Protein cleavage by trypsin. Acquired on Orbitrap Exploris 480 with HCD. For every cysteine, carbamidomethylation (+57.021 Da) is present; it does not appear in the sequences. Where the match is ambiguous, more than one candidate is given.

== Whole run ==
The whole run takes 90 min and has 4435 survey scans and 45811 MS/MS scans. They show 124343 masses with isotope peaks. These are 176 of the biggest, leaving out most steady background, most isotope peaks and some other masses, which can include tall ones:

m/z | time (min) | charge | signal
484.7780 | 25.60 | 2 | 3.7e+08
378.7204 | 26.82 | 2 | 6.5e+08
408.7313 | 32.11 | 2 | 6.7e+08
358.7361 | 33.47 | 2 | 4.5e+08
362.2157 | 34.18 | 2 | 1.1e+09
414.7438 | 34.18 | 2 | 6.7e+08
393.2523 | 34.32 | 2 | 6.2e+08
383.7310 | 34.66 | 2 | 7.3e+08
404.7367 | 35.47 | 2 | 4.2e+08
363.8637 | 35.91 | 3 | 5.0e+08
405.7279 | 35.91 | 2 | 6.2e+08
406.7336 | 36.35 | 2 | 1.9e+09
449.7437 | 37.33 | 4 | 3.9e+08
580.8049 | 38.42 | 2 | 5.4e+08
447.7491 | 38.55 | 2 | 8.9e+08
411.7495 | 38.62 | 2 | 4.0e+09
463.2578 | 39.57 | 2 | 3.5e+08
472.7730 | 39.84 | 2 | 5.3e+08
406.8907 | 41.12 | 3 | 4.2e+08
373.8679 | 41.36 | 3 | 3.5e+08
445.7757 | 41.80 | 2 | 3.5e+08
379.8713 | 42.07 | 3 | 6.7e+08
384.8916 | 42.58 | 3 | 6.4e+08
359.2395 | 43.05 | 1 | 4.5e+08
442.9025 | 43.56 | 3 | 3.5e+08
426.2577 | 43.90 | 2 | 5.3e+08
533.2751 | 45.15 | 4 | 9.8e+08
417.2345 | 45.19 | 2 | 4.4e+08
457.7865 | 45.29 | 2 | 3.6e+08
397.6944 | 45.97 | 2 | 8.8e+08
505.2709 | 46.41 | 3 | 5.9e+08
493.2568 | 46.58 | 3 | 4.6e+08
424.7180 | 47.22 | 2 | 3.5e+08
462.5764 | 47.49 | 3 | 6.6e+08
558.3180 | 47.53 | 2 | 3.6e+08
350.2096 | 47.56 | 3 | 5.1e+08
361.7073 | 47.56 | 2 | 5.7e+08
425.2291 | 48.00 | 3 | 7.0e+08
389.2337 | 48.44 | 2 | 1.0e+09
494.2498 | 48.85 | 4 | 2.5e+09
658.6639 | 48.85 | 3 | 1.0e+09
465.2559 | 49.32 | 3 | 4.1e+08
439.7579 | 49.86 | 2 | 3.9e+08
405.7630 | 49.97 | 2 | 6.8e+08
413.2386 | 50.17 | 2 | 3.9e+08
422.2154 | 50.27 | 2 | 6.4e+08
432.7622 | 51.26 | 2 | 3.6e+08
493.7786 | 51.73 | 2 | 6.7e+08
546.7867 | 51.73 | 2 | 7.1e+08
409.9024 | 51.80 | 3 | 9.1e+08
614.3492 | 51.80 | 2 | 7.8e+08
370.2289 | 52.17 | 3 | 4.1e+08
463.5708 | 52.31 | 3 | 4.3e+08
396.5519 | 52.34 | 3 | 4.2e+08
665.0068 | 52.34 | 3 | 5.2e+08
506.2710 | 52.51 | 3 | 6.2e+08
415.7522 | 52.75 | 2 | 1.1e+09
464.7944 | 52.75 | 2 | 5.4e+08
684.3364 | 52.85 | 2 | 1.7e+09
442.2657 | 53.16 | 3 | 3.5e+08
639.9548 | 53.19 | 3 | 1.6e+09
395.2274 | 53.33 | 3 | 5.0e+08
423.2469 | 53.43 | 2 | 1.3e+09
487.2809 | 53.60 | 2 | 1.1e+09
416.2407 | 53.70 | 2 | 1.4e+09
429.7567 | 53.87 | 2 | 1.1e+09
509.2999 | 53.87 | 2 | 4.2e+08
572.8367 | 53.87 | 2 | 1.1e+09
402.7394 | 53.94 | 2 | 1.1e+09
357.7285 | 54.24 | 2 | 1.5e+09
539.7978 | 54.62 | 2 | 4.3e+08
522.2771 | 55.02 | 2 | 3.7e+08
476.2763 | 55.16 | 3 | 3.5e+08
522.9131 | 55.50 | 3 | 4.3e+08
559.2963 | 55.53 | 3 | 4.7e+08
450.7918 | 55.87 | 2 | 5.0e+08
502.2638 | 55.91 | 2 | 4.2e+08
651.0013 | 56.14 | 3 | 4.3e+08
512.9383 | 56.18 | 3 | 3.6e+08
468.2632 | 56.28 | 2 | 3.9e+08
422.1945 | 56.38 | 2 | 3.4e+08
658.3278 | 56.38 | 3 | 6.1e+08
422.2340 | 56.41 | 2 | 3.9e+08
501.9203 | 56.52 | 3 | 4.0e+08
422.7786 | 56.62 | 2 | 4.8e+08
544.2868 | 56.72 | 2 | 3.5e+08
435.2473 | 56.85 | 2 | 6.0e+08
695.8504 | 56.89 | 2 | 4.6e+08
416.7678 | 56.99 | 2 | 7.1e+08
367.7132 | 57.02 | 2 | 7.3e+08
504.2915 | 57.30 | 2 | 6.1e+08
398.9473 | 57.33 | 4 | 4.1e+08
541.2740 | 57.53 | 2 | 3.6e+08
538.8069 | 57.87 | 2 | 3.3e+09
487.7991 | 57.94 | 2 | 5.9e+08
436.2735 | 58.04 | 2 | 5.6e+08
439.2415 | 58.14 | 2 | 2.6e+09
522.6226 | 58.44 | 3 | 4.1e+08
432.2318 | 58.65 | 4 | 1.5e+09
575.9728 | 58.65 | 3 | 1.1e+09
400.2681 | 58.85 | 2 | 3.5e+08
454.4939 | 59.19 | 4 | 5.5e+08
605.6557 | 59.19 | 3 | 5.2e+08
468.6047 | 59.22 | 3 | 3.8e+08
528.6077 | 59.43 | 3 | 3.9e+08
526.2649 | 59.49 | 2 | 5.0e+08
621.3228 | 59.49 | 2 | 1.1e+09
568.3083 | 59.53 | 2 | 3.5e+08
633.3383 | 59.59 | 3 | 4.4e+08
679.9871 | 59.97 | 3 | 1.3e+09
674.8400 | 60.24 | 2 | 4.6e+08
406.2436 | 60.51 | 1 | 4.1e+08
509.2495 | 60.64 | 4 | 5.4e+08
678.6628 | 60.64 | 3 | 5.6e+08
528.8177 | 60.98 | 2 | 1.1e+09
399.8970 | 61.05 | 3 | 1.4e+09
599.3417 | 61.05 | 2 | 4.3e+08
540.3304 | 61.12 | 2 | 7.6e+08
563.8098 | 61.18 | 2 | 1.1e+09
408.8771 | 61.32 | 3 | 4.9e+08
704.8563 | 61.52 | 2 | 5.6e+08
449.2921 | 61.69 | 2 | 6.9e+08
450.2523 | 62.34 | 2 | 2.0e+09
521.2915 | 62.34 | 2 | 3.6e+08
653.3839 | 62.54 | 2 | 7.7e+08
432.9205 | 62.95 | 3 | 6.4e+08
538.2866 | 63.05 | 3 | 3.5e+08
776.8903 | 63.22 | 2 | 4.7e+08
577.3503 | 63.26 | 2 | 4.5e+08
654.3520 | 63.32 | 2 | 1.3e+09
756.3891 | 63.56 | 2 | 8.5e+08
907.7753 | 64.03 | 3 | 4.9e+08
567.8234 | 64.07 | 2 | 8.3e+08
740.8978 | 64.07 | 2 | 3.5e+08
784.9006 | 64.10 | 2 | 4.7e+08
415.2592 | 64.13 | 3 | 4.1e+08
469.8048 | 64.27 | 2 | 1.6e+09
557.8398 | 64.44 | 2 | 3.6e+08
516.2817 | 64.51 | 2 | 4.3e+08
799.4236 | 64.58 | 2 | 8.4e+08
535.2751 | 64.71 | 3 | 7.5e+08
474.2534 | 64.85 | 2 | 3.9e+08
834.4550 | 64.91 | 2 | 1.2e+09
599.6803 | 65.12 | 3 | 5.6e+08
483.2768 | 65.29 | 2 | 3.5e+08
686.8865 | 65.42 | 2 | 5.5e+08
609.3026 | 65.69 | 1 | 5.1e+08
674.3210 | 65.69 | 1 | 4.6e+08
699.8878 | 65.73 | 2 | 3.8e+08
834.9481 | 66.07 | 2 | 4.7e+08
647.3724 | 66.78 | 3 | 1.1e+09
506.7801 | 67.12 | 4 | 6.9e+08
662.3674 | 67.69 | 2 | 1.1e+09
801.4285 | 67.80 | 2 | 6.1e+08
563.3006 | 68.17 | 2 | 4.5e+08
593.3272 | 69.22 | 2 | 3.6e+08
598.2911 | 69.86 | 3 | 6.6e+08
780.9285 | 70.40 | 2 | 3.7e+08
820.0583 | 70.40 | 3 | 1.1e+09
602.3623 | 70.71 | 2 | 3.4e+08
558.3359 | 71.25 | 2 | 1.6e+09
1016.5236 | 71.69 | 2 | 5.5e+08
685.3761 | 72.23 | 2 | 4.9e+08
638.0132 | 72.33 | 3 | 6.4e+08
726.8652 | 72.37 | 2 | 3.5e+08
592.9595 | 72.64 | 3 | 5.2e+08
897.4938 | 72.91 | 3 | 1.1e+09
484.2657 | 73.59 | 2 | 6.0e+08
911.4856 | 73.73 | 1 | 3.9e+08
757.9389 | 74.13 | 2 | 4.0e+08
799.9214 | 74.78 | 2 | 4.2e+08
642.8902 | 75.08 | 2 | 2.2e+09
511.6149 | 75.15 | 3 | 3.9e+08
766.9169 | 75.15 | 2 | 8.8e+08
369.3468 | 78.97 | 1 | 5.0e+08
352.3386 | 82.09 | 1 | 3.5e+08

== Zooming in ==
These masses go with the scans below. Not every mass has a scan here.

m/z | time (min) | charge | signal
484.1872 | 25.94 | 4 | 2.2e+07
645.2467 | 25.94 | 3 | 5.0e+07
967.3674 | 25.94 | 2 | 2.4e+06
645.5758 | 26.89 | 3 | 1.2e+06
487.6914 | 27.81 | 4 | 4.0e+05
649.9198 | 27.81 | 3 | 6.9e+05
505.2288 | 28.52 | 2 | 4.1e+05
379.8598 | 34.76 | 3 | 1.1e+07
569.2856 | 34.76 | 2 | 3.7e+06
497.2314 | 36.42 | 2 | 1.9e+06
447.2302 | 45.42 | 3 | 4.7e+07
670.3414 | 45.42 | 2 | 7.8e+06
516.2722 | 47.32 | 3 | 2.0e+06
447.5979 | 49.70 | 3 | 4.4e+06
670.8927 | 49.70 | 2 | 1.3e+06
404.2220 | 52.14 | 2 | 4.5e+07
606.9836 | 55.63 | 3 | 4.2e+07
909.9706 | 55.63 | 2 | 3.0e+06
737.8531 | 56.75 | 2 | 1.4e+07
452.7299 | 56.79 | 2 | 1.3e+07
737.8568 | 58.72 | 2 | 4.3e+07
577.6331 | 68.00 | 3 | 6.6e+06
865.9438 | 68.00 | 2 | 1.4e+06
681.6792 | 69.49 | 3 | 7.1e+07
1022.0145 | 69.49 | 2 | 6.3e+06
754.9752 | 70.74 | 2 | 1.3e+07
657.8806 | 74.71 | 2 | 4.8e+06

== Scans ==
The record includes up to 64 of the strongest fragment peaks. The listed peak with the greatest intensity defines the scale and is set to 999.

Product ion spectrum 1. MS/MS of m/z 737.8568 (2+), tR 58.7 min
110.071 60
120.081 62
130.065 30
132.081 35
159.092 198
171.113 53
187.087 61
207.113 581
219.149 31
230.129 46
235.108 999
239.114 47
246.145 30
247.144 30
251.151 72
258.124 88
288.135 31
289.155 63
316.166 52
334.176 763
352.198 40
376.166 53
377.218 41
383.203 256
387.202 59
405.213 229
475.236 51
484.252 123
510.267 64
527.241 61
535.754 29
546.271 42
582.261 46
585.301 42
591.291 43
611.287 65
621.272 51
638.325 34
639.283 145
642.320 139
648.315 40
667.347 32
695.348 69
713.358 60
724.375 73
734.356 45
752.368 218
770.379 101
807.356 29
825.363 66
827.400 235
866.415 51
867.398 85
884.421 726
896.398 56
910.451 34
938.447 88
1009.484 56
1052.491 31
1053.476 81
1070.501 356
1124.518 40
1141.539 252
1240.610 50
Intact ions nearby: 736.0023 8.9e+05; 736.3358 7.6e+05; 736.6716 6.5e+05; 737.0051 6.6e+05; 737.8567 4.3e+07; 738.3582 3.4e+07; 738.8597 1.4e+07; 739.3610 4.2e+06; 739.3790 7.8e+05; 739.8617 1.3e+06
Candidate: none found

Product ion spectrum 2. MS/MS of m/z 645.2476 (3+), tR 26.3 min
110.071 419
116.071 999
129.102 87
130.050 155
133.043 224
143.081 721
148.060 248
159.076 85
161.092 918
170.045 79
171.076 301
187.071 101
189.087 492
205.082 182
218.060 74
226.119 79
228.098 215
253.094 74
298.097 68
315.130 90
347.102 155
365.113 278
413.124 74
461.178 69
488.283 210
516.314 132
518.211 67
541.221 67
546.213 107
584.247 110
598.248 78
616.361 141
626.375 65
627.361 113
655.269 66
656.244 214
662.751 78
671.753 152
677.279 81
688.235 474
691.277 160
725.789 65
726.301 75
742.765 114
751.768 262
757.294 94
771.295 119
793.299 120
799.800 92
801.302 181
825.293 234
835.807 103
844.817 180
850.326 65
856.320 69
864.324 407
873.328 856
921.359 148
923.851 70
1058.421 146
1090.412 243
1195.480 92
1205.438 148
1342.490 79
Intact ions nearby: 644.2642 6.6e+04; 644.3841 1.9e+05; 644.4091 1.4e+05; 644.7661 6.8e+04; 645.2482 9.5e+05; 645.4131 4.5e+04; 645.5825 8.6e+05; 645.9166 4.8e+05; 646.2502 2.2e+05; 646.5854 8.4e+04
Candidate: STGSVCHDHQHHGECGE
Confidence: 0.99
Peaks accounted for:
imm H 110.071
y_1-H2O 130.050
imm C(cam) 133.043
y_1 148.060
internal TG 159.076
a_2 161.092
b_2-H2O 171.076
y_2-H2O 187.071
b_2 189.087
y_2 205.082
internal CG 218.060
b_3-H2O 228.098
internal HD 253.094
internal CH 298.097
b_4-H2O 315.130
y_3-H2O 347.102
y_3 365.113
internal CHD 413.124
internal HDHQ 518.211
y_11-H2O++ 662.751
y_11++ 671.753
y_6 688.235
y_12-H2O++ 742.765
y_12++ 751.768
y_13++ 801.302
y_7 825.293
y_14-H2O++ 835.807
y_14++ 844.817
b_15-H2O++ 856.320
y_15-H2O++ 864.324
y_15++ 873.328
y_16++ 923.851
y_9 1090.412
y_10 1205.438
y_11 1342.490

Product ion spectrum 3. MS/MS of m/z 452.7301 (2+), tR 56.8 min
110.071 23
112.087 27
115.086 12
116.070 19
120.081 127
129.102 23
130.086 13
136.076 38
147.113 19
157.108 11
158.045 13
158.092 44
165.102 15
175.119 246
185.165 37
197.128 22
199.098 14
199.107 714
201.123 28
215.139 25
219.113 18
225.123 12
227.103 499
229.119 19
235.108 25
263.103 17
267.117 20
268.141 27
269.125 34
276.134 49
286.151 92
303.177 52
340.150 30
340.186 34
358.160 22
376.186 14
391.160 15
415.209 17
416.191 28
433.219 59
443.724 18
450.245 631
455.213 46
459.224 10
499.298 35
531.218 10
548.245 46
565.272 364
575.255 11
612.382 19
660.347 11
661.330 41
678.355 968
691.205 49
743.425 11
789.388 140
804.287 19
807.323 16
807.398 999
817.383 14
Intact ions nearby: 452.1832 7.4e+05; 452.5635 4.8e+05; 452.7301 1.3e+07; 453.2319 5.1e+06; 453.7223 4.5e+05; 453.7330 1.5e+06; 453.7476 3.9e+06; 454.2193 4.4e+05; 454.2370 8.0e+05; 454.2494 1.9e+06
Candidate: PELDFQR
Confidence: 0.99
Peaks accounted for:
imm R-NH3 112.087
imm F 120.081
y_1-H2O 157.108
y_1-NH3 158.092
y_1 175.119
a_2 199.107
internal LD-CO 201.123
b_2 227.103
internal LD 229.119
internal DF-CO 235.108
internal DF 263.103
internal FQ 276.134
y_2-NH3 286.151
y_2 303.177
internal ELD-H2O 340.150
b_3 340.186
internal ELD 358.160
internal LDF 376.186
internal DFQ 391.160
y_3-NH3 433.219
parent-H2O++ 443.724
y_3 450.245
b_4 455.213
y_4-NH3 548.245
y_4 565.272
y_5-H2O 660.347
y_5-NH3 661.330
y_5 678.355
y_6-H2O 789.388
y_6 807.398

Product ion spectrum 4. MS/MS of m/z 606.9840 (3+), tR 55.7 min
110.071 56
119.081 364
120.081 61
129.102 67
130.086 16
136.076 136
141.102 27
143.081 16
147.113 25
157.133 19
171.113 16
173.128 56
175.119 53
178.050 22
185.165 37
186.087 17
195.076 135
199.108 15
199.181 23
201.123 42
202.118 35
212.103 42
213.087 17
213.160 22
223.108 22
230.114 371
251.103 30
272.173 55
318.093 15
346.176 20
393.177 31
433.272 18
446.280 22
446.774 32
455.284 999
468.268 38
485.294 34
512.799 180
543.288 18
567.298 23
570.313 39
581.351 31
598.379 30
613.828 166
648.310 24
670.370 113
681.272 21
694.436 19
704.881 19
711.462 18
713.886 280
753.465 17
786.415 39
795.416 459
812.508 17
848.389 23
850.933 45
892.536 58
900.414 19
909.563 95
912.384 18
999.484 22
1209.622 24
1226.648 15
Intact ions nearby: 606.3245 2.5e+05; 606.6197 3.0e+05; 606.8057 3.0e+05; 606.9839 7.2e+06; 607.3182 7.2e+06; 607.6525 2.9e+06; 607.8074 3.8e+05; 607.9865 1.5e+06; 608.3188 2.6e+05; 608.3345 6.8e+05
Candidate: TQYSLSDDPTLLGRPR
Confidence: 0.99
Peaks accounted for:
imm Y 136.076
internal LG 171.113
internal SL-CO 173.128
y_1 175.119
internal PT 199.108
internal SL 201.123
a_2 202.118
b_2-H2O 212.103
b_2-NH3 213.087
internal YS-CO 223.108
b_2 230.114
internal YS 251.103
y_2 272.173
internal SDD 318.093
b_3 393.177
y_8-H2O++ 446.280
y_8-NH3++ 446.774
y_8++ 455.284
y_4-NH3 468.268
y_4 485.294
y_9++ 512.799
y_10++ 570.313
y_5-NH3 581.351
y_5 598.379
y_11++ 613.828
y_12++ 670.370
y_6-NH3 694.436
y_13-H2O++ 704.881
y_6 711.462
y_13++ 713.886
y_14-H2O++ 786.415
y_14++ 795.416
y_7 812.508
y_15-NH3++ 850.933
y_8-NH3 892.536
y_8 909.563
y_11-NH3 1209.622
y_11 1226.648

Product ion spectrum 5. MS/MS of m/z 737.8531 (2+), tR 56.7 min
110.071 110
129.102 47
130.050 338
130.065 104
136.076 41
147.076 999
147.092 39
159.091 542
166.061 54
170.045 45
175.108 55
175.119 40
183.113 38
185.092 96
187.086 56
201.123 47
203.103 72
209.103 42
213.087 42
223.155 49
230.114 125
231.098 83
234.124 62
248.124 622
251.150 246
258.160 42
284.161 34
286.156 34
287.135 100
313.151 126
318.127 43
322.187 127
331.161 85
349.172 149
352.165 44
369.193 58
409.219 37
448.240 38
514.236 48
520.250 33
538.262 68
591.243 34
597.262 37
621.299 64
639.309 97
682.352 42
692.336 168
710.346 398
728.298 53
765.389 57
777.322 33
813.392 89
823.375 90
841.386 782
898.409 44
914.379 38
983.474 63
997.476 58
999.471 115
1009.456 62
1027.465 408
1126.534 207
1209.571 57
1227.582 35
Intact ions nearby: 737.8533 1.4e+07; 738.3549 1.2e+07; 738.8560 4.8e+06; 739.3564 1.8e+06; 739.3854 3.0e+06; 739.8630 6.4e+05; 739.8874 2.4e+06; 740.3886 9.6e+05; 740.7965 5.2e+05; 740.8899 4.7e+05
Candidate: LHASETAMWVTTQ
Confidence: 0.99
Peaks accounted for:
imm H 110.071
y_1-NH3 130.050
y_1 147.076
imm W 159.091
internal TT-CO 175.108
internal VT-H2O 183.113
internal TT-H2O 185.092
internal VT 201.123
internal TT 203.103
internal HA 209.103
a_2 223.155
y_2-H2O 230.114
y_2-NH3 231.098
y_2 248.124
b_2 251.150
internal WV-CO 258.160
internal WV 286.156
internal MW 318.127
b_3 322.187
y_3-H2O 331.161
y_3 349.172
b_4 409.219
y_4 448.240
b_9++ 514.236
b_5-H2O 520.250
b_5 538.262
b_6-H2O 621.299
b_6 639.309
a_7 682.352
b_7-H2O 692.336
b_7 710.346
a_8 813.392
b_8-H2O 823.375
b_8 841.386
a_9 999.471
b_9-H2O 1009.456
b_9 1027.465
b_10 1126.534
b_11-H2O 1209.571
b_11 1227.582

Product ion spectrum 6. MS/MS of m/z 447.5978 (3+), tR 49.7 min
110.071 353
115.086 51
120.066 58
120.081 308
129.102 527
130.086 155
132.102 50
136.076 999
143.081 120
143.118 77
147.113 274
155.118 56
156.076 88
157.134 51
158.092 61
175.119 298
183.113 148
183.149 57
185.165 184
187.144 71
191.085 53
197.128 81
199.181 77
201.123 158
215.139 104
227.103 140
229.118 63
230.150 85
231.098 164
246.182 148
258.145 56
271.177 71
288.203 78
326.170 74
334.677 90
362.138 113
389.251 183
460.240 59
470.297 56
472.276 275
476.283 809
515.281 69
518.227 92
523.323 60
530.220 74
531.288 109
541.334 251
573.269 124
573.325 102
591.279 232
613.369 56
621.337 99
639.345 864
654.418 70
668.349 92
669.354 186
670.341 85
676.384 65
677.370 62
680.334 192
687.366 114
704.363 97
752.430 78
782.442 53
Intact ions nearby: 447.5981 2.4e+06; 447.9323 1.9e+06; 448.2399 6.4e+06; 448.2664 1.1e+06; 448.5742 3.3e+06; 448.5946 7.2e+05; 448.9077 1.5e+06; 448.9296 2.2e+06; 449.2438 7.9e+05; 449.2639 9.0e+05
Candidate: KLVEALNTPEVK
Confidence: 0.99
Peaks accounted for:
y_1-H2O 129.102
y_1-NH3 130.086
y_1 147.113
y_2 246.182
b_4 470.297
y_4 472.276
b_5-H2O 523.323
b_5 541.334
y_5 573.325
b_6 654.418
y_6-H2O 669.354
y_6-NH3 670.341
y_6 687.366
y_7-H2O 782.442

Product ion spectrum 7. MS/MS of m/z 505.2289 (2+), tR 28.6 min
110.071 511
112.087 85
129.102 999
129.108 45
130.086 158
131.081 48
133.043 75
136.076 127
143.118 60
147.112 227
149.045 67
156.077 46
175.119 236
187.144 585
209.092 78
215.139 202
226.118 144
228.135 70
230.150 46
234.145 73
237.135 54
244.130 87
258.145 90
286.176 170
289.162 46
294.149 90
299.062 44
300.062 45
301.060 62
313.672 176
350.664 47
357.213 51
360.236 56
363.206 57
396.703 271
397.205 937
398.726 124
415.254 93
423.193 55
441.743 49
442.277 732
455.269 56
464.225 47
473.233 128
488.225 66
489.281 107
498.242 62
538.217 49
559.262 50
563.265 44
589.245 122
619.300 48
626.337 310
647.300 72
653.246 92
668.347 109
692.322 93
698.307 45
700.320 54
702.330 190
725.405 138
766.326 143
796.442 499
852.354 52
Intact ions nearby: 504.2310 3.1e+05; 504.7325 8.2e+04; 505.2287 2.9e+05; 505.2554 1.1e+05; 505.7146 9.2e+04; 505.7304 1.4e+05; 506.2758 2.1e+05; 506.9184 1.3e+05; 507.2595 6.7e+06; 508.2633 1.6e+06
Candidate: DKLDDEM(+15.99)K
Confidence: 0.90
Peaks accounted for:
y_1-H2O 129.102
y_1-NH3 130.086
y_1 147.112
b_2-H2O 226.118
y_2-CH4SO 230.150
b_2 244.130
y_2 294.149
b_3 357.213
y_3 423.193
parent-CH4SO++ 473.233
y_4 538.217
y_5-CH4SO 589.245
y_5 653.246
b_6-H2O 698.307
y_6-CH4SO 702.330
y_6 766.326

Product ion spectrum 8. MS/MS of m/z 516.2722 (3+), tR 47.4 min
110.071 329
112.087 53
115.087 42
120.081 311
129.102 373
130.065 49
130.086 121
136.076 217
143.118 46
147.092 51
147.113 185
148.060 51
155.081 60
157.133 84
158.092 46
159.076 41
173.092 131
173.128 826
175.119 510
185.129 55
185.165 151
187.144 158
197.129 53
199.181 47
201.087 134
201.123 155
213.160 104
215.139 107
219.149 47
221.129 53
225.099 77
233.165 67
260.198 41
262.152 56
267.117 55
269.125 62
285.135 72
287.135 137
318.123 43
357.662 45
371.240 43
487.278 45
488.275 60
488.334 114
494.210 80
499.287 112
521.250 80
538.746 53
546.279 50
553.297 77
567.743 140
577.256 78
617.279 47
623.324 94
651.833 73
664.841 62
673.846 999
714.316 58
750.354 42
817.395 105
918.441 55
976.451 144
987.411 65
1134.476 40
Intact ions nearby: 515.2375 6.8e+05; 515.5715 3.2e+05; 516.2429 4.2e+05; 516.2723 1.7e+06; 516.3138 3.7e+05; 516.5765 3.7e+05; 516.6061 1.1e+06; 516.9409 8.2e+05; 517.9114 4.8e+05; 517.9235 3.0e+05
Candidate: SITLRPEGTASVCR
Confidence: 0.90
Peaks accounted for:
imm R-NH3 112.087
y_1-NH3 158.092
a_2 173.128
y_1 175.119
b_2 201.123
y_2-NH3 318.123
internal TLR 371.240
y_4 521.250
y_11++ 623.324
y_12-H2O++ 664.841
y_12++ 673.846
y_7 750.354
y_9 976.451

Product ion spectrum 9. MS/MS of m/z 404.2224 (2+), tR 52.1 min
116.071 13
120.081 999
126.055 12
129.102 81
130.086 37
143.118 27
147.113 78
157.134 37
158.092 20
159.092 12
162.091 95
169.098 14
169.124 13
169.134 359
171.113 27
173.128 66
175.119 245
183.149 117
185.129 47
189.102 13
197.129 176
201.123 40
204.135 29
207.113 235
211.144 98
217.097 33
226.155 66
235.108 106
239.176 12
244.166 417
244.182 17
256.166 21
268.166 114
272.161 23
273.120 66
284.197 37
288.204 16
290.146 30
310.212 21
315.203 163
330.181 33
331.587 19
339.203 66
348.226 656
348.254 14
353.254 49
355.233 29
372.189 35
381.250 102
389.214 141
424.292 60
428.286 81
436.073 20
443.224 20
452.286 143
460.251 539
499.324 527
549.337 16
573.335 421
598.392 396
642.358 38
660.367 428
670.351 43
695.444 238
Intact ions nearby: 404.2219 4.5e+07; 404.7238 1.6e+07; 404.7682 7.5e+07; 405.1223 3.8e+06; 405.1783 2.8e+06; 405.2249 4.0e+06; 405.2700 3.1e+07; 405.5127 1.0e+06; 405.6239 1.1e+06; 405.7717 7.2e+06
Candidate: FSLAVDR
Confidence: 0.65
Alternative assignments: FSIAVDR (confidence 0.30)
Leucine and isoleucine cannot be told apart here.
Peaks accounted for under the best match:
imm F 120.081
internal AV-CO 143.118
internal LA-CO 157.134
y_1-NH3 158.092
internal AV 171.113
internal SL-CO 173.128
y_1 175.119
internal LA 185.129
internal SL 201.123
a_2 207.113
b_2-H2O 217.097
b_2 235.108
internal SLA 272.161
y_2-NH3 273.120
internal LAV 284.197
y_2 290.146
b_3-H2O 330.181
y_3-NH3 372.189
y_3 389.214
y_4-NH3 443.224
y_4 460.251
y_5 573.335
y_6-H2O 642.358
y_6 660.367
Looks chimeric with: LPVAIAPK, 2+, precursor 404.77. Ions: y_1 147.113, b_2 211.144, y_2 244.166, b_3 310.212, y_3 315.203, b_4 381.250, y_4 428.286, y_5 499.324, y_6 598.392, y_7 695.444

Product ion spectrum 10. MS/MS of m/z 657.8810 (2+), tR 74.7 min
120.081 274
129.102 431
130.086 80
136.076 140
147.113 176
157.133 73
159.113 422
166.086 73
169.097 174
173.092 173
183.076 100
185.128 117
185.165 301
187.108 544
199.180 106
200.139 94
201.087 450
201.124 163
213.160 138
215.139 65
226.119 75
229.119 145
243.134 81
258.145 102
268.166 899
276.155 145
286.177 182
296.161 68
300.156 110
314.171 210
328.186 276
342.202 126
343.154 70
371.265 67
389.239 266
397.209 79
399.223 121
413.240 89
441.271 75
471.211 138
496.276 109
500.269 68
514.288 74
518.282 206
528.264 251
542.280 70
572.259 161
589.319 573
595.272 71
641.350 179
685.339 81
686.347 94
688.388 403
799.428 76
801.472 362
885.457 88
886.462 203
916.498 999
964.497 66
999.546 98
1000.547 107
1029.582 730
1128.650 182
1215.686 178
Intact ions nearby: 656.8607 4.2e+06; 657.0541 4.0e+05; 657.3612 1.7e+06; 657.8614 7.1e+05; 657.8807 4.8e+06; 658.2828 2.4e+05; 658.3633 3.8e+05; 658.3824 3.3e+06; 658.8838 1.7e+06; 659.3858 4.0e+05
Candidate: VSVIDLVAEIEK
Confidence: 0.99
Peaks accounted for:
y_1-H2O 129.102
y_1-NH3 130.086
y_1 147.113
a_2 159.113
b_2-H2O 169.097
internal AE-CO 173.092
internal AE-H2O 183.076
internal VI-CO 185.165
b_2 187.108
internal AE 201.087
internal ID-CO 201.124
internal VI 213.160
internal EI-CO 215.139
internal ID 229.119
internal EI 243.134
y_2-H2O 258.145
b_3-H2O 268.166
y_2 276.155
b_3 286.177
internal AEI-H2O 296.161
internal VAE 300.156
internal AEI 314.171
internal VID 328.186
internal IDL 342.202
y_3 389.239
internal DLVA 399.223
internal LVAE 413.240
internal VIDL 441.271
b_5-H2O 496.276
y_4-H2O 500.269
b_5 514.288
y_4 518.282
y_5 589.319
y_6 688.388
y_7 801.472
y_8 916.498
y_9 1029.582
y_10 1128.650
y_11 1215.686

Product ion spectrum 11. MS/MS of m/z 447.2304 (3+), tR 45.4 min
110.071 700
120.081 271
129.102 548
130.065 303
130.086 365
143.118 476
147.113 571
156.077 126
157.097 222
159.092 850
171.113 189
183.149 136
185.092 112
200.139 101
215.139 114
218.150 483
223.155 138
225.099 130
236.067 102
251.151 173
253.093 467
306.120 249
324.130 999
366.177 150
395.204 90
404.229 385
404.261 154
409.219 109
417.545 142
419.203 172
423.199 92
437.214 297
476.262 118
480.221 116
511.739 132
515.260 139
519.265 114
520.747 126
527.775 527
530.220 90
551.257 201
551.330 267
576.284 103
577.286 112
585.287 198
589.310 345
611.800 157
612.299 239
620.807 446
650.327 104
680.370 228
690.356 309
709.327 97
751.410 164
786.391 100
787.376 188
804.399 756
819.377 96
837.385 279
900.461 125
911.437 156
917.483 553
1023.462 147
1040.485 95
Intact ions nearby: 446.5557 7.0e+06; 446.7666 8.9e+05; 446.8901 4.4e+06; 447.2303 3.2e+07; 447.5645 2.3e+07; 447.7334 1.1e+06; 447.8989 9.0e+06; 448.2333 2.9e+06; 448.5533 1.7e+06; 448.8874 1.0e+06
Candidate: VADHLNTGQWAK
Confidence: 0.99
Peaks accounted for:
imm H 110.071
y_1-H2O 129.102
y_1-NH3 130.086
a_2 143.118
y_1 147.113
imm W 159.092
b_2 171.113
y_2-H2O 200.139
y_2 218.150
internal HL-CO 223.155
internal DH-CO 225.099
internal HL 251.151
internal DH 253.093
internal ADH 324.130
internal DHL 366.177
a_4 395.204
y_3 404.229
b_4 423.199
internal ADHL 437.214
internal DHLN 480.221
y_4-NH3 515.260
y_9-NH3++ 519.265
y_9++ 527.775
y_10-H2O++ 576.284
y_10++ 585.287
y_5 589.310
y_11-H2O++ 611.800
y_11-NH3++ 612.299
y_11++ 620.807
b_6 650.327
y_6 690.356
y_7-H2O 786.391
y_7-NH3 787.376
y_7 804.399
y_8-NH3 900.461
y_8 917.483
Looks chimeric with: SPIECAEFTRK, 3+, precursor 446.56. Ions: b_2 185.092, y_3 404.261, y_4 551.330, y_5 680.370, y_6 751.410, y_7 911.437, y_8 1040.485

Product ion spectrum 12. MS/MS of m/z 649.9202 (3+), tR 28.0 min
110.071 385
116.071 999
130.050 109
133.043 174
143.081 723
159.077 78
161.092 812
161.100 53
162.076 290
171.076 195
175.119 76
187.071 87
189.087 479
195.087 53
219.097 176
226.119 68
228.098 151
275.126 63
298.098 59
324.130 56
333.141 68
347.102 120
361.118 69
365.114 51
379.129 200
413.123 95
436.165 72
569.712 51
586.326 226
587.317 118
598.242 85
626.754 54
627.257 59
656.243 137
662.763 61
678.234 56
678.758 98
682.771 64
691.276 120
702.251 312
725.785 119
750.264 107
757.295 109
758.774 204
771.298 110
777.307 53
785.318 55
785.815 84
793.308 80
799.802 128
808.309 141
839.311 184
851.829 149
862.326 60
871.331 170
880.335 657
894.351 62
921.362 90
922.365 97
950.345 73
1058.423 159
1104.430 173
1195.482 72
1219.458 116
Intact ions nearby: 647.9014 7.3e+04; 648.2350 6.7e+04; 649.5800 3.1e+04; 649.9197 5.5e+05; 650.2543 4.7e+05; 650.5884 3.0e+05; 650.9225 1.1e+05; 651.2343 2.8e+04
Relative to scan 2, this peptide measures about 14.02 Da heavier. The peaks in common include that scan's b_2. Shifted by that mass: scan 2's y_1 to 162.076, y_2 to 219.097, y_3 to 379.129, y_6 to 702.251, y_7 to 839.311.
Candidate: STGSVCHDHQHHGECGE(+14.02)
Confidence: 0.90
Peaks accounted for:
imm H 110.071
imm C(cam) 133.043
internal TG 159.077
a_2 161.092
y_1 162.076
b_2-H2O 171.076
internal GE 187.071
b_2 189.087
internal HG 195.087
y_2 219.097
b_3-H2O 228.098
internal HH 275.126
internal CH 298.098
internal HGE 324.130
b_4 333.141
internal GEC 347.102
y_3-H2O 361.118
y_3 379.129
internal CHD 413.123
y_11++ 678.758
y_6 702.251
y_12-NH3++ 750.264
y_12++ 758.774
b_14++ 785.318
b_14++ isotope 785.815
y_13-NH3++ 799.802
y_13++ 808.309
y_7 839.311
y_14++ 851.829
y_15-H2O++ 871.331
y_15++ 880.335
y_8-NH3 950.345
y_9 1104.430
y_10 1219.458

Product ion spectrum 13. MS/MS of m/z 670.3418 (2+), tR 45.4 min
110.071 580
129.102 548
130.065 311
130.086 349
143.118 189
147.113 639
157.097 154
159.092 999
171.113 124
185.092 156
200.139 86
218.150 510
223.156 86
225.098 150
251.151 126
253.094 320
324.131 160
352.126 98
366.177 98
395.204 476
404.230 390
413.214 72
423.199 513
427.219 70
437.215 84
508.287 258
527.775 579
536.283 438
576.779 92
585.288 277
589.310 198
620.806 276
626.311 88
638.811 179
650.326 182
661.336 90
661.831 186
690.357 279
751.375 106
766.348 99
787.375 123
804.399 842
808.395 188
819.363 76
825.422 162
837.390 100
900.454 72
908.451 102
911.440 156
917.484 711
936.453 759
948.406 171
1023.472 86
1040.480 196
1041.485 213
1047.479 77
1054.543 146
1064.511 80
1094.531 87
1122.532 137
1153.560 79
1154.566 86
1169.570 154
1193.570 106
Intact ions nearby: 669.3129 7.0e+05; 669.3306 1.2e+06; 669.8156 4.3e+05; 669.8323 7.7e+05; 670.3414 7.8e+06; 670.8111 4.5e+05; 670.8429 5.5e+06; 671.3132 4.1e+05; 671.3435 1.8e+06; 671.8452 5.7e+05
Same neutral mass as scan 11, in a different charge state and at about the same time. Shared peaks include scan 11's y_3, y_5, y_6, y_7, y_8, y_9++, y_10++ and y_11++.
Candidate: VADHLNTGQWAK
Confidence: 0.99
Peaks accounted for:
imm H 110.071
y_1-H2O 129.102
y_1-NH3 130.086
a_2 143.118
y_1 147.113
imm W 159.092
b_2 171.113
y_2-H2O 200.139
y_2 218.150
internal HL-CO 223.156
internal DH-CO 225.098
internal HL 251.151
internal DH 253.094
internal ADH 324.131
internal DHL 366.177
a_4 395.204
y_3 404.230
b_4 423.199
internal ADHL 437.215
a_5 508.287
y_9++ 527.775
b_5 536.283
y_10-NH3++ 576.779
y_10++ 585.288
y_5 589.310
y_11++ 620.806
b_6 650.326
parent-H2O++ 661.336
parent-NH3++ 661.831
y_6 690.357
b_7 751.375
y_7-NH3 787.375
y_7 804.399
b_8 808.395
y_8-NH3 900.454
y_8 917.484
b_9 936.453
y_9 1054.543
a_10 1094.531
b_10 1122.532
y_10 1169.570
b_11 1193.570

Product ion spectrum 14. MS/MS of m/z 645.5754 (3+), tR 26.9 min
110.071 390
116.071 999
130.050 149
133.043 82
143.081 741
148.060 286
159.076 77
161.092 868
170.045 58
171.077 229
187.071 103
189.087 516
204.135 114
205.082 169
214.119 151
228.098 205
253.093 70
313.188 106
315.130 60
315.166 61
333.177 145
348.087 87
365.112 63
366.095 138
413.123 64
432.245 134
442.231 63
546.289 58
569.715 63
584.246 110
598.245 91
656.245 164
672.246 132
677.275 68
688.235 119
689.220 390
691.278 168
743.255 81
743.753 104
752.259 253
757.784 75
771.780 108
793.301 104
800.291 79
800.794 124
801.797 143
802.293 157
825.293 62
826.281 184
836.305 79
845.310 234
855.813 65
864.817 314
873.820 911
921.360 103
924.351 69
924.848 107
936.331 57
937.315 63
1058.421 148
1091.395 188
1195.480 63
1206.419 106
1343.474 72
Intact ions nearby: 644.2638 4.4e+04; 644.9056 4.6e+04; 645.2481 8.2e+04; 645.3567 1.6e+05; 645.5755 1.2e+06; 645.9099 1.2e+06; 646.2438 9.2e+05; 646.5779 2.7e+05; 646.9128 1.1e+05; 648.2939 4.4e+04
Against scan 2, this peptide measures about 0.98 Da heavier. Recurring here: scan 2's b_2, y_1, y_2, y_3, y_6 and y_7. Moved by the same mass, divided by the ion's charge: that scan's y_9 to 1091.395, y_10 to 1206.419, y_11 to 1343.474, y_11++ to 672.246, y_12++ to 752.259.
Candidate: STGSVCHDHQ(+0.98)HHGECGE
Confidence: 0.80
Peaks accounted for:
imm H 110.071
y_1-H2O 130.050
imm C(cam) 133.043
y_1 148.060
internal TG 159.076
a_2 161.092
b_2-H2O 171.077
y_2-H2O 187.071
b_2 189.087
y_2 205.082
b_3-H2O 228.098
internal HD 253.093
b_4-H2O 315.130
y_3 365.112
internal CHD 413.123
y_11++ 672.246
y_6 688.235
y_12-H2O++ 743.255
y_12-NH3++ 743.753
y_12++ 752.259
y_13++ 801.797
y_13++ isotope 802.293
y_7 825.293
y_14-H2O++ 836.305
y_14++ 845.310
y_15-H2O++ 864.817
y_15++ 873.820
y_16++ 924.351
y_16++ isotope 924.848
y_8-H2O 936.331
y_8-NH3 937.315
y_9 1091.395
y_10 1206.419
y_11 1343.474

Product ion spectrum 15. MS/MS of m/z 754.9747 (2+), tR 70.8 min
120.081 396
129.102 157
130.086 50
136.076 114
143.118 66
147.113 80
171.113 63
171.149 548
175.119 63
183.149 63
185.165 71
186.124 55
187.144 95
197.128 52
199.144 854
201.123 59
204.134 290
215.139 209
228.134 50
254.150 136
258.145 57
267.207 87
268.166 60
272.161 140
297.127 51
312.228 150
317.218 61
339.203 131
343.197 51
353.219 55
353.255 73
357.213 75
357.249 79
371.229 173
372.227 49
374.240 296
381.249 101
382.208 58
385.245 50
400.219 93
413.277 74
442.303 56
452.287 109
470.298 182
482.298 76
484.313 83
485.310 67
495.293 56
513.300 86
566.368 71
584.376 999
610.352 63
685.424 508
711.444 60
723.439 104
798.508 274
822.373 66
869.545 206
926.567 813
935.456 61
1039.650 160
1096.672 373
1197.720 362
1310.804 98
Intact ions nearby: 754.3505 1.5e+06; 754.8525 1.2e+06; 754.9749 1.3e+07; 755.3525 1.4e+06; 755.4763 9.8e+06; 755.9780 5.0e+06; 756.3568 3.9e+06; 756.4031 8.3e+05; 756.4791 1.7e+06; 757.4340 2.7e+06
Candidate: VVITGLGAITPIGIGK
Confidence: 0.99
Peaks accounted for:
y_1-H2O 129.102
y_1-NH3 130.086
internal GL-CO 143.118
y_1 147.113
internal GL 171.113
a_2 171.149
y_2-H2O 186.124
internal IT-CO 187.144
internal IT-H2O 197.128
b_2 199.144
y_2 204.134
internal IT 215.139
internal GLG 228.134
internal ITG-H2O 254.150
internal PIG 268.166
internal ITG 272.161
b_3 312.228
y_3 317.218
internal GAIT 343.197
y_4-NH3 357.213
internal VITG 371.229
y_4 374.240
internal PIGI 381.249
internal ITGL 385.245
b_4 413.277
a_5 442.303
b_5-H2O 452.287
b_5 470.298
y_6 584.376
y_7 685.424
b_8 711.444
y_8 798.508
y_9 869.545
y_10 926.567
y_11 1039.650
y_12 1096.672
y_13 1197.720
y_14 1310.804

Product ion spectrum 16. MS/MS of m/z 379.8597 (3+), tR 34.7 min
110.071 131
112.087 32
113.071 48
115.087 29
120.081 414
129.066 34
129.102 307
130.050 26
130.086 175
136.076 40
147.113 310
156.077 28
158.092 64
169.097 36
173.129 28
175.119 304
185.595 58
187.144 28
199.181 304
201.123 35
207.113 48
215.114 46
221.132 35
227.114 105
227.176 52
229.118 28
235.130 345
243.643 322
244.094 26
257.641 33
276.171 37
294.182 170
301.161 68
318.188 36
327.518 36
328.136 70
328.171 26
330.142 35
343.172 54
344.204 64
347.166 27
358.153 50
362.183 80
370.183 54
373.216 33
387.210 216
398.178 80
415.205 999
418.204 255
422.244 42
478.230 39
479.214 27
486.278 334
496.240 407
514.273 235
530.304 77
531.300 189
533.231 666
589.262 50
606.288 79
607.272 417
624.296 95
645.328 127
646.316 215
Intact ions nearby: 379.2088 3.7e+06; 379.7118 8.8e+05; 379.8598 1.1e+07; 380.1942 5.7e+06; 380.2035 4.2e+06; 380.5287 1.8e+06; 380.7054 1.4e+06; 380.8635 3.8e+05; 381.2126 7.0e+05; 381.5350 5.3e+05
Candidate: SRGNVQDSFK
Confidence: 0.99
Peaks accounted for:
imm R-NH3 112.087
imm F 120.081
y_1-H2O 129.102
y_1-NH3 130.086
y_1 147.113
b_2-NH3 227.114
internal QD 244.094
b_5++ 257.641
y_2-H2O 276.171
y_2 294.182
b_3 301.161
internal RGN 328.171
y_6++ 362.183
a_4 387.210
b_4-NH3 398.178
b_4 415.205
y_4-H2O 478.230
y_4-NH3 479.214
a_5 486.278
y_4 496.240
b_5 514.273
y_5-H2O 606.288
y_5-NH3 607.272
y_5 624.296

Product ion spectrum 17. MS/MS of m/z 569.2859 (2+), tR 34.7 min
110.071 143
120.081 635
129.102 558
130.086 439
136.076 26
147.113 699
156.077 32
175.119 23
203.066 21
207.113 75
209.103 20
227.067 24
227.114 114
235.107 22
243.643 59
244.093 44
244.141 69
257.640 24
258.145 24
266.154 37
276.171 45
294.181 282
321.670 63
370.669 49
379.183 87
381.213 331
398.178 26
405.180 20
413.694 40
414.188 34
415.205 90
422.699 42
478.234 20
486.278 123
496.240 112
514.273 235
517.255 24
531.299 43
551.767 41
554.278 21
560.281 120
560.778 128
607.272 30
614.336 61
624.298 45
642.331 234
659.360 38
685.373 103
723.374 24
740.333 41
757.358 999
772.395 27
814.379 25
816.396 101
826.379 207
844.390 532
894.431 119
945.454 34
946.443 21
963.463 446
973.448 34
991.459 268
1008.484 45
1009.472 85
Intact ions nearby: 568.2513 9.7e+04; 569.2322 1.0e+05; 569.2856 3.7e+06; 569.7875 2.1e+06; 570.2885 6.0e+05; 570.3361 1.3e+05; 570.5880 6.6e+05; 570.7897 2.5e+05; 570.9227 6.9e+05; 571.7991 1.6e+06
Same neutral mass as scan 16, at another charge and at about the same time. The peaks in common include scan 16's b_4, b_5, b_5++, y_1, y_2, y_4 and y_5.
Candidate: SRGNVQDSFK
Confidence: 0.99
Peaks accounted for:
imm F 120.081
y_1-H2O 129.102
y_1-NH3 130.086
y_1 147.113
internal DS 203.066
internal SF-CO 207.113
b_2-NH3 227.114
internal SF 235.107
internal QD 244.093
b_2 244.141
b_5++ 257.640
y_2-H2O 276.171
y_2 294.181
b_6++ 321.670
b_7-NH3++ 370.669
b_7++ 379.183
y_3 381.213
b_4-NH3 398.178
b_8-H2O++ 413.694
b_8-NH3++ 414.188
b_4 415.205
b_8++ 422.699
y_4-H2O 478.234
a_5 486.278
y_4 496.240
b_5 514.273
y_9-NH3++ 517.255
parent-H2O++ 560.281
parent-NH3++ 560.778
y_5-NH3 607.272
a_6 614.336
y_5 624.298
b_6 642.331
b_7-NH3 740.333
b_7 757.358
a_8 816.396
b_8-H2O 826.379
b_8 844.390
y_8 894.431
a_9 963.463
b_9-H2O 973.448
b_9 991.459

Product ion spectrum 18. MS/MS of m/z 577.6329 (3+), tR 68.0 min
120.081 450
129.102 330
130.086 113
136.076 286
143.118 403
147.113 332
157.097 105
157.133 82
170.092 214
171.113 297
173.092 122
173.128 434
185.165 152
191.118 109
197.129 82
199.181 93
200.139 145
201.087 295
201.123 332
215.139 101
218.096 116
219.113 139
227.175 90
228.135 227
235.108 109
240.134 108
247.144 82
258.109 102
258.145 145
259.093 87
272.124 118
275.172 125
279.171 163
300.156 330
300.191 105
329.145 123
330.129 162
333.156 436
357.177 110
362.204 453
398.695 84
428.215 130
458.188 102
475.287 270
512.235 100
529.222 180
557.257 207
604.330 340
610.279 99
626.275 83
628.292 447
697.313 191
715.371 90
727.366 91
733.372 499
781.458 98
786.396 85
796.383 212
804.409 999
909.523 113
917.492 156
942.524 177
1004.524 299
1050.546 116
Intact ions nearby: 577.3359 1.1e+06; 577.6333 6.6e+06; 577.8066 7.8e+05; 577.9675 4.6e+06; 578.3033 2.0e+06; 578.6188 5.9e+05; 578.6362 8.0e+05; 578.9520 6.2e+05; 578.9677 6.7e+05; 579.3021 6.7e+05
Candidate: VGAEAEAVSIAEELSQK
Confidence: 0.99
Peaks accounted for:
a_2 129.102
y_1-NH3 130.086
internal AV-CO 143.118
y_1 147.113
b_2 157.097
internal AV 171.113
y_3-NH3++ 173.092
internal SI-CO 173.128
a_3 200.139
internal AE 201.087
internal SI 201.123
b_3 228.135
internal GAE 258.109
y_2-NH3 258.145
internal EE 259.093
internal AEA 272.124
y_2 275.172
internal EAV 300.156
internal VSI 300.191
internal GAEA 329.145
internal EAE 330.129
b_4 357.177
y_3 362.204
b_5 428.215
y_4 475.287
b_6 557.257
y_5 604.330
b_7-H2O 610.279
b_7 628.292
b_8 727.366
y_6 733.372
y_7-H2O 786.396
b_9-H2O 796.383
y_7 804.409
y_8 917.492
y_9 1004.524

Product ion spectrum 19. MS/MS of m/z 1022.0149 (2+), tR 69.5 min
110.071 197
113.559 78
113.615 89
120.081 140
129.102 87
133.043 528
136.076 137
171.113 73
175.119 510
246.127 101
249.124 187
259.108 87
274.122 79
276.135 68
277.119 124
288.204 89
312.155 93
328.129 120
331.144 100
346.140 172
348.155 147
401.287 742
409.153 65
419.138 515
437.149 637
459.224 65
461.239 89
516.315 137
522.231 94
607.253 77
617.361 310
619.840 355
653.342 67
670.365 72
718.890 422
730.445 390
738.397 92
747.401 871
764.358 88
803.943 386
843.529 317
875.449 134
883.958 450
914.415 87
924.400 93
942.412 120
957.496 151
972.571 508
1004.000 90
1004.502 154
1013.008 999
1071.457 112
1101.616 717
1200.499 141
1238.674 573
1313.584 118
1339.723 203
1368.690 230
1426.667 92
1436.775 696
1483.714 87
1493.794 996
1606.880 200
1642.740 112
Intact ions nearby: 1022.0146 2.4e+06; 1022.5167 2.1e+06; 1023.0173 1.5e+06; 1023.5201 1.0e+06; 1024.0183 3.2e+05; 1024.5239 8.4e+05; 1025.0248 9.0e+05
Candidate: EFCLGPTHEEIITDLIR
Confidence: 0.99
Peaks accounted for:
imm H 110.071
imm F 120.081
imm C(cam) 133.043
internal LG 171.113
y_1 175.119
internal CL-CO 246.127
a_2 249.124
b_2-H2O 259.108
internal CL 274.122
b_2 277.119
y_2 288.204
internal CLG 331.144
y_3 401.287
a_3 409.153
b_3-H2O 419.138
b_3 437.149
y_4 516.315
b_5 607.253
y_5 617.361
y_10++ 619.840
y_11++ 670.365
y_12++ 718.890
y_6 730.445
y_13-H2O++ 738.397
y_13++ 747.401
b_13++ 764.358
y_14++ 803.943
y_7 843.529
y_15-NH3++ 875.449
y_15++ 883.958
a_8 914.415
b_8-H2O 924.400
b_8 942.412
y_16++ 957.496
y_8 972.571
parent-H2O++ 1013.008
b_9 1071.457
y_9 1101.616
b_10 1200.499
y_10 1238.674
b_11 1313.584
y_11 1339.723
b_12 1426.667
y_12 1436.775
y_13 1493.794
y_14 1606.880
b_14 1642.740

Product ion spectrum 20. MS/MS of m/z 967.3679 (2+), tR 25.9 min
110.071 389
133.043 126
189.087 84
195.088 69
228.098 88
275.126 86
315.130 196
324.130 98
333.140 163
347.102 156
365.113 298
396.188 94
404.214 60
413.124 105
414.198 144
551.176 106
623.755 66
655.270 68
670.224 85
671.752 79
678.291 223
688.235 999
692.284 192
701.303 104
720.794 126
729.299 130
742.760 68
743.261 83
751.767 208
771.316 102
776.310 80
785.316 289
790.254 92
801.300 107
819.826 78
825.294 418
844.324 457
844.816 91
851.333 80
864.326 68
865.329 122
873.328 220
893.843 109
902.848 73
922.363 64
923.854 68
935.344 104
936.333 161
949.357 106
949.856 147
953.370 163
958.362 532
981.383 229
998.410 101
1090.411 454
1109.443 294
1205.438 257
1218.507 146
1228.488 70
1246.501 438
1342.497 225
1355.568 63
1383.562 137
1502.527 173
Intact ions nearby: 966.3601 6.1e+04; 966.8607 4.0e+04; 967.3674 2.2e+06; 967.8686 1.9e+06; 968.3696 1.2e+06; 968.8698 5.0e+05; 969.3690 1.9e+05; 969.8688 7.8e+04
The same neutral mass as scan 2, in a different charge state and at about the same time. Recurring here: that scan's y_10, y_11, y_11++, y_12++, y_13++, y_14++, y_15++ and y_16++.
Candidate: STGSVCHDHQHHGECGE
Confidence: 0.99
Peaks accounted for:
imm H 110.071
imm C(cam) 133.043
b_2 189.087
internal HG 195.088
b_3-H2O 228.098
internal HH 275.126
b_4-H2O 315.130
internal HGE 324.130
b_4 333.140
y_3-H2O 347.102
y_3 365.113
internal CHD 413.124
b_5-H2O 414.198
y_5 551.176
b_11++ 623.755
y_6-H2O 670.224
y_11++ 671.752
y_6 688.235
b_12++ 692.284
a_7 701.303
b_13++ 720.794
b_7 729.299
y_12-H2O++ 742.760
y_12-NH3++ 743.261
y_12++ 751.767
b_14-H2O++ 776.310
b_14++ 785.316
y_13++ 801.300
y_7 825.294
b_8 844.324
y_14++ 844.816
y_15-H2O++ 864.326
b_15++ 865.329
y_15++ 873.328
b_16++ 893.843
y_16++ 923.854
y_8-H2O 935.344
y_8-NH3 936.333
parent-H2O++ 958.362
b_9 981.383
y_9 1090.411
b_10 1109.443
y_10 1205.438
a_11 1218.507
b_11-H2O 1228.488
b_11 1246.501
y_11 1342.497
a_12 1355.568
b_12 1383.562
y_12 1502.527

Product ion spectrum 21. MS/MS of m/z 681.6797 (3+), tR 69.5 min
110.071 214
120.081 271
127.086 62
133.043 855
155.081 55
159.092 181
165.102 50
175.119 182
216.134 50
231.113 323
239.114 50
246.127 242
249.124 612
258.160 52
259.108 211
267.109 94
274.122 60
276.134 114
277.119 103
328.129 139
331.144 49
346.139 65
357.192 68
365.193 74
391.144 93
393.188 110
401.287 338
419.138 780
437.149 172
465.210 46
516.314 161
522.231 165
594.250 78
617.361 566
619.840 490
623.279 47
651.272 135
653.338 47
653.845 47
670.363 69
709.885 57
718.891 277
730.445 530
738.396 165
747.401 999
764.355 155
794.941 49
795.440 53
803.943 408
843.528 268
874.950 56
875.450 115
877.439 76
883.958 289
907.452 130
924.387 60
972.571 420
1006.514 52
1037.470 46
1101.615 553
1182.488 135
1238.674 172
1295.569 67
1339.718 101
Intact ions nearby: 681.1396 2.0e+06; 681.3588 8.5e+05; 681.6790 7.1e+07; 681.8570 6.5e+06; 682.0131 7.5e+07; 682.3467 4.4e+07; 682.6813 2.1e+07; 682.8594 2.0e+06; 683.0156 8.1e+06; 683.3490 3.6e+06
The same neutral mass as scan 19, in a different charge state and at about the same time. Recurring here: scan 19's y_10, y_10++, y_11, y_11++, y_12++, y_13++, y_14++ and y_15++.
Candidate: EFCLGPTHEEIITDLIR
Confidence: 0.99
Peaks accounted for:
imm H 110.071
imm F 120.081
internal GP-CO 127.086
imm C(cam) 133.043
internal GP 155.081
y_1 175.119
internal TH 239.114
internal CL-CO 246.127
a_2 249.124
b_2-H2O 259.108
internal HE 267.109
internal CL 274.122
b_2 277.119
internal CLG 331.144
internal GPTH 393.188
y_3 401.287
b_3-H2O 419.138
b_3 437.149
internal PTHE 465.210
y_4 516.314
internal PTHEE 594.250
y_5 617.361
y_10++ 619.840
y_11++ 670.363
y_12-H2O++ 709.885
y_12++ 718.891
y_6 730.445
y_13-H2O++ 738.396
y_13++ 747.401
b_13++ 764.355
y_14-H2O++ 794.941
y_14-H2O++ isotope 795.440
y_14++ 803.943
y_7 843.528
y_15-H2O++ 874.950
y_15-NH3++ 875.450
y_15++ 883.958
y_8 972.571
y_9 1101.615
b_10-H2O 1182.488
y_10 1238.674
b_11-H2O 1295.569
y_11 1339.718

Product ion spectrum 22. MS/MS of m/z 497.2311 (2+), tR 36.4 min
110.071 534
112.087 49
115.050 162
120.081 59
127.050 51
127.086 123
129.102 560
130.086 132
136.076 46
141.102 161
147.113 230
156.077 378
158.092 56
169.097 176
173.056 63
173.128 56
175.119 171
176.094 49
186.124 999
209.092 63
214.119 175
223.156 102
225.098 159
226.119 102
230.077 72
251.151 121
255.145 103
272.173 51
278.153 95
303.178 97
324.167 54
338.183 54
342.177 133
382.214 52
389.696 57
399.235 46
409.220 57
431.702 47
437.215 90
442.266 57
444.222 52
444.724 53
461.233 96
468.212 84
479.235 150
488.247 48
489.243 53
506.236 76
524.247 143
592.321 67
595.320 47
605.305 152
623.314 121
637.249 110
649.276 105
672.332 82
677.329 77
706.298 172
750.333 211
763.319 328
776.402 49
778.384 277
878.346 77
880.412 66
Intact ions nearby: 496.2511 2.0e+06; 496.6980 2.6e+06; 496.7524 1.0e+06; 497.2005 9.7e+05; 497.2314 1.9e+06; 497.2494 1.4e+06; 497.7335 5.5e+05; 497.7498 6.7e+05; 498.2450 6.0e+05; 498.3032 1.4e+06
Compared with scan 7, the neutral mass is about 16.00 Da lighter. Recurring here: that scan's y_1. Shifted by that mass: that scan's y_2 to 278.153, y_5 to 637.249, y_6 to 750.333.
Candidate: DKLDDEMK
Confidence: 0.90
Peaks accounted for:
y_1-H2O 129.102
y_1-NH3 130.086
y_1 147.113
b_2-H2O 226.119
y_2 278.153
y_5 637.249
y_6 750.333

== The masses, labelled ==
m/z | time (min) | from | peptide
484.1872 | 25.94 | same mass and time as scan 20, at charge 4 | STGSVCHDHQHHGECGE
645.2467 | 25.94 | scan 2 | STGSVCHDHQHHGECGE
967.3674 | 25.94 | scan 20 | STGSVCHDHQHHGECGE
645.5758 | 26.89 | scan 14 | STGSVCHDHQ(+0.98)HHGECGE (uncertain)
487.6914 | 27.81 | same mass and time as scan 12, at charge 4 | STGSVCHDHQHHGECGE(+14.02)
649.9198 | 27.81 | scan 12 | STGSVCHDHQHHGECGE(+14.02)
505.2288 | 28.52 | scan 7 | DKLDDEM(+15.99)K
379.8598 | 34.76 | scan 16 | SRGNVQDSFK
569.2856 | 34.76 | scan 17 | SRGNVQDSFK
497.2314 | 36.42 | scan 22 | DKLDDEMK
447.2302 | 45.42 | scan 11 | VADHLNTGQWAK
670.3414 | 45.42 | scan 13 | VADHLNTGQWAK
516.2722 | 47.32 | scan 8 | SITLRPEGTASVCR
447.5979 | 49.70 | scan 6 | KLVEALNTPEVK
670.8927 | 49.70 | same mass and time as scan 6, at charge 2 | KLVEALNTPEVK
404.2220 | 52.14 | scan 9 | FSLAVDR (I or L uncertain)
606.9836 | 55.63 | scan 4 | TQYSLSDDPTLLGRPR
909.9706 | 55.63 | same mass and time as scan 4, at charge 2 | TQYSLSDDPTLLGRPR
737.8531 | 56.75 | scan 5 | LHASETAMWVTTQ
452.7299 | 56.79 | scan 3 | PELDFQR
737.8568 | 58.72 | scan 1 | unknown
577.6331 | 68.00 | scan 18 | VGAEAEAVSIAEELSQK
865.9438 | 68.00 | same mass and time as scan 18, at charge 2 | VGAEAEAVSIAEELSQK
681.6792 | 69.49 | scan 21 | EFCLGPTHEEIITDLIR
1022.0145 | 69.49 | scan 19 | EFCLGPTHEEIITDLIR
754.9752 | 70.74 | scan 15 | VVITGLGAITPIGIGK
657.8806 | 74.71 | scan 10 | VSVIDLVAEIEK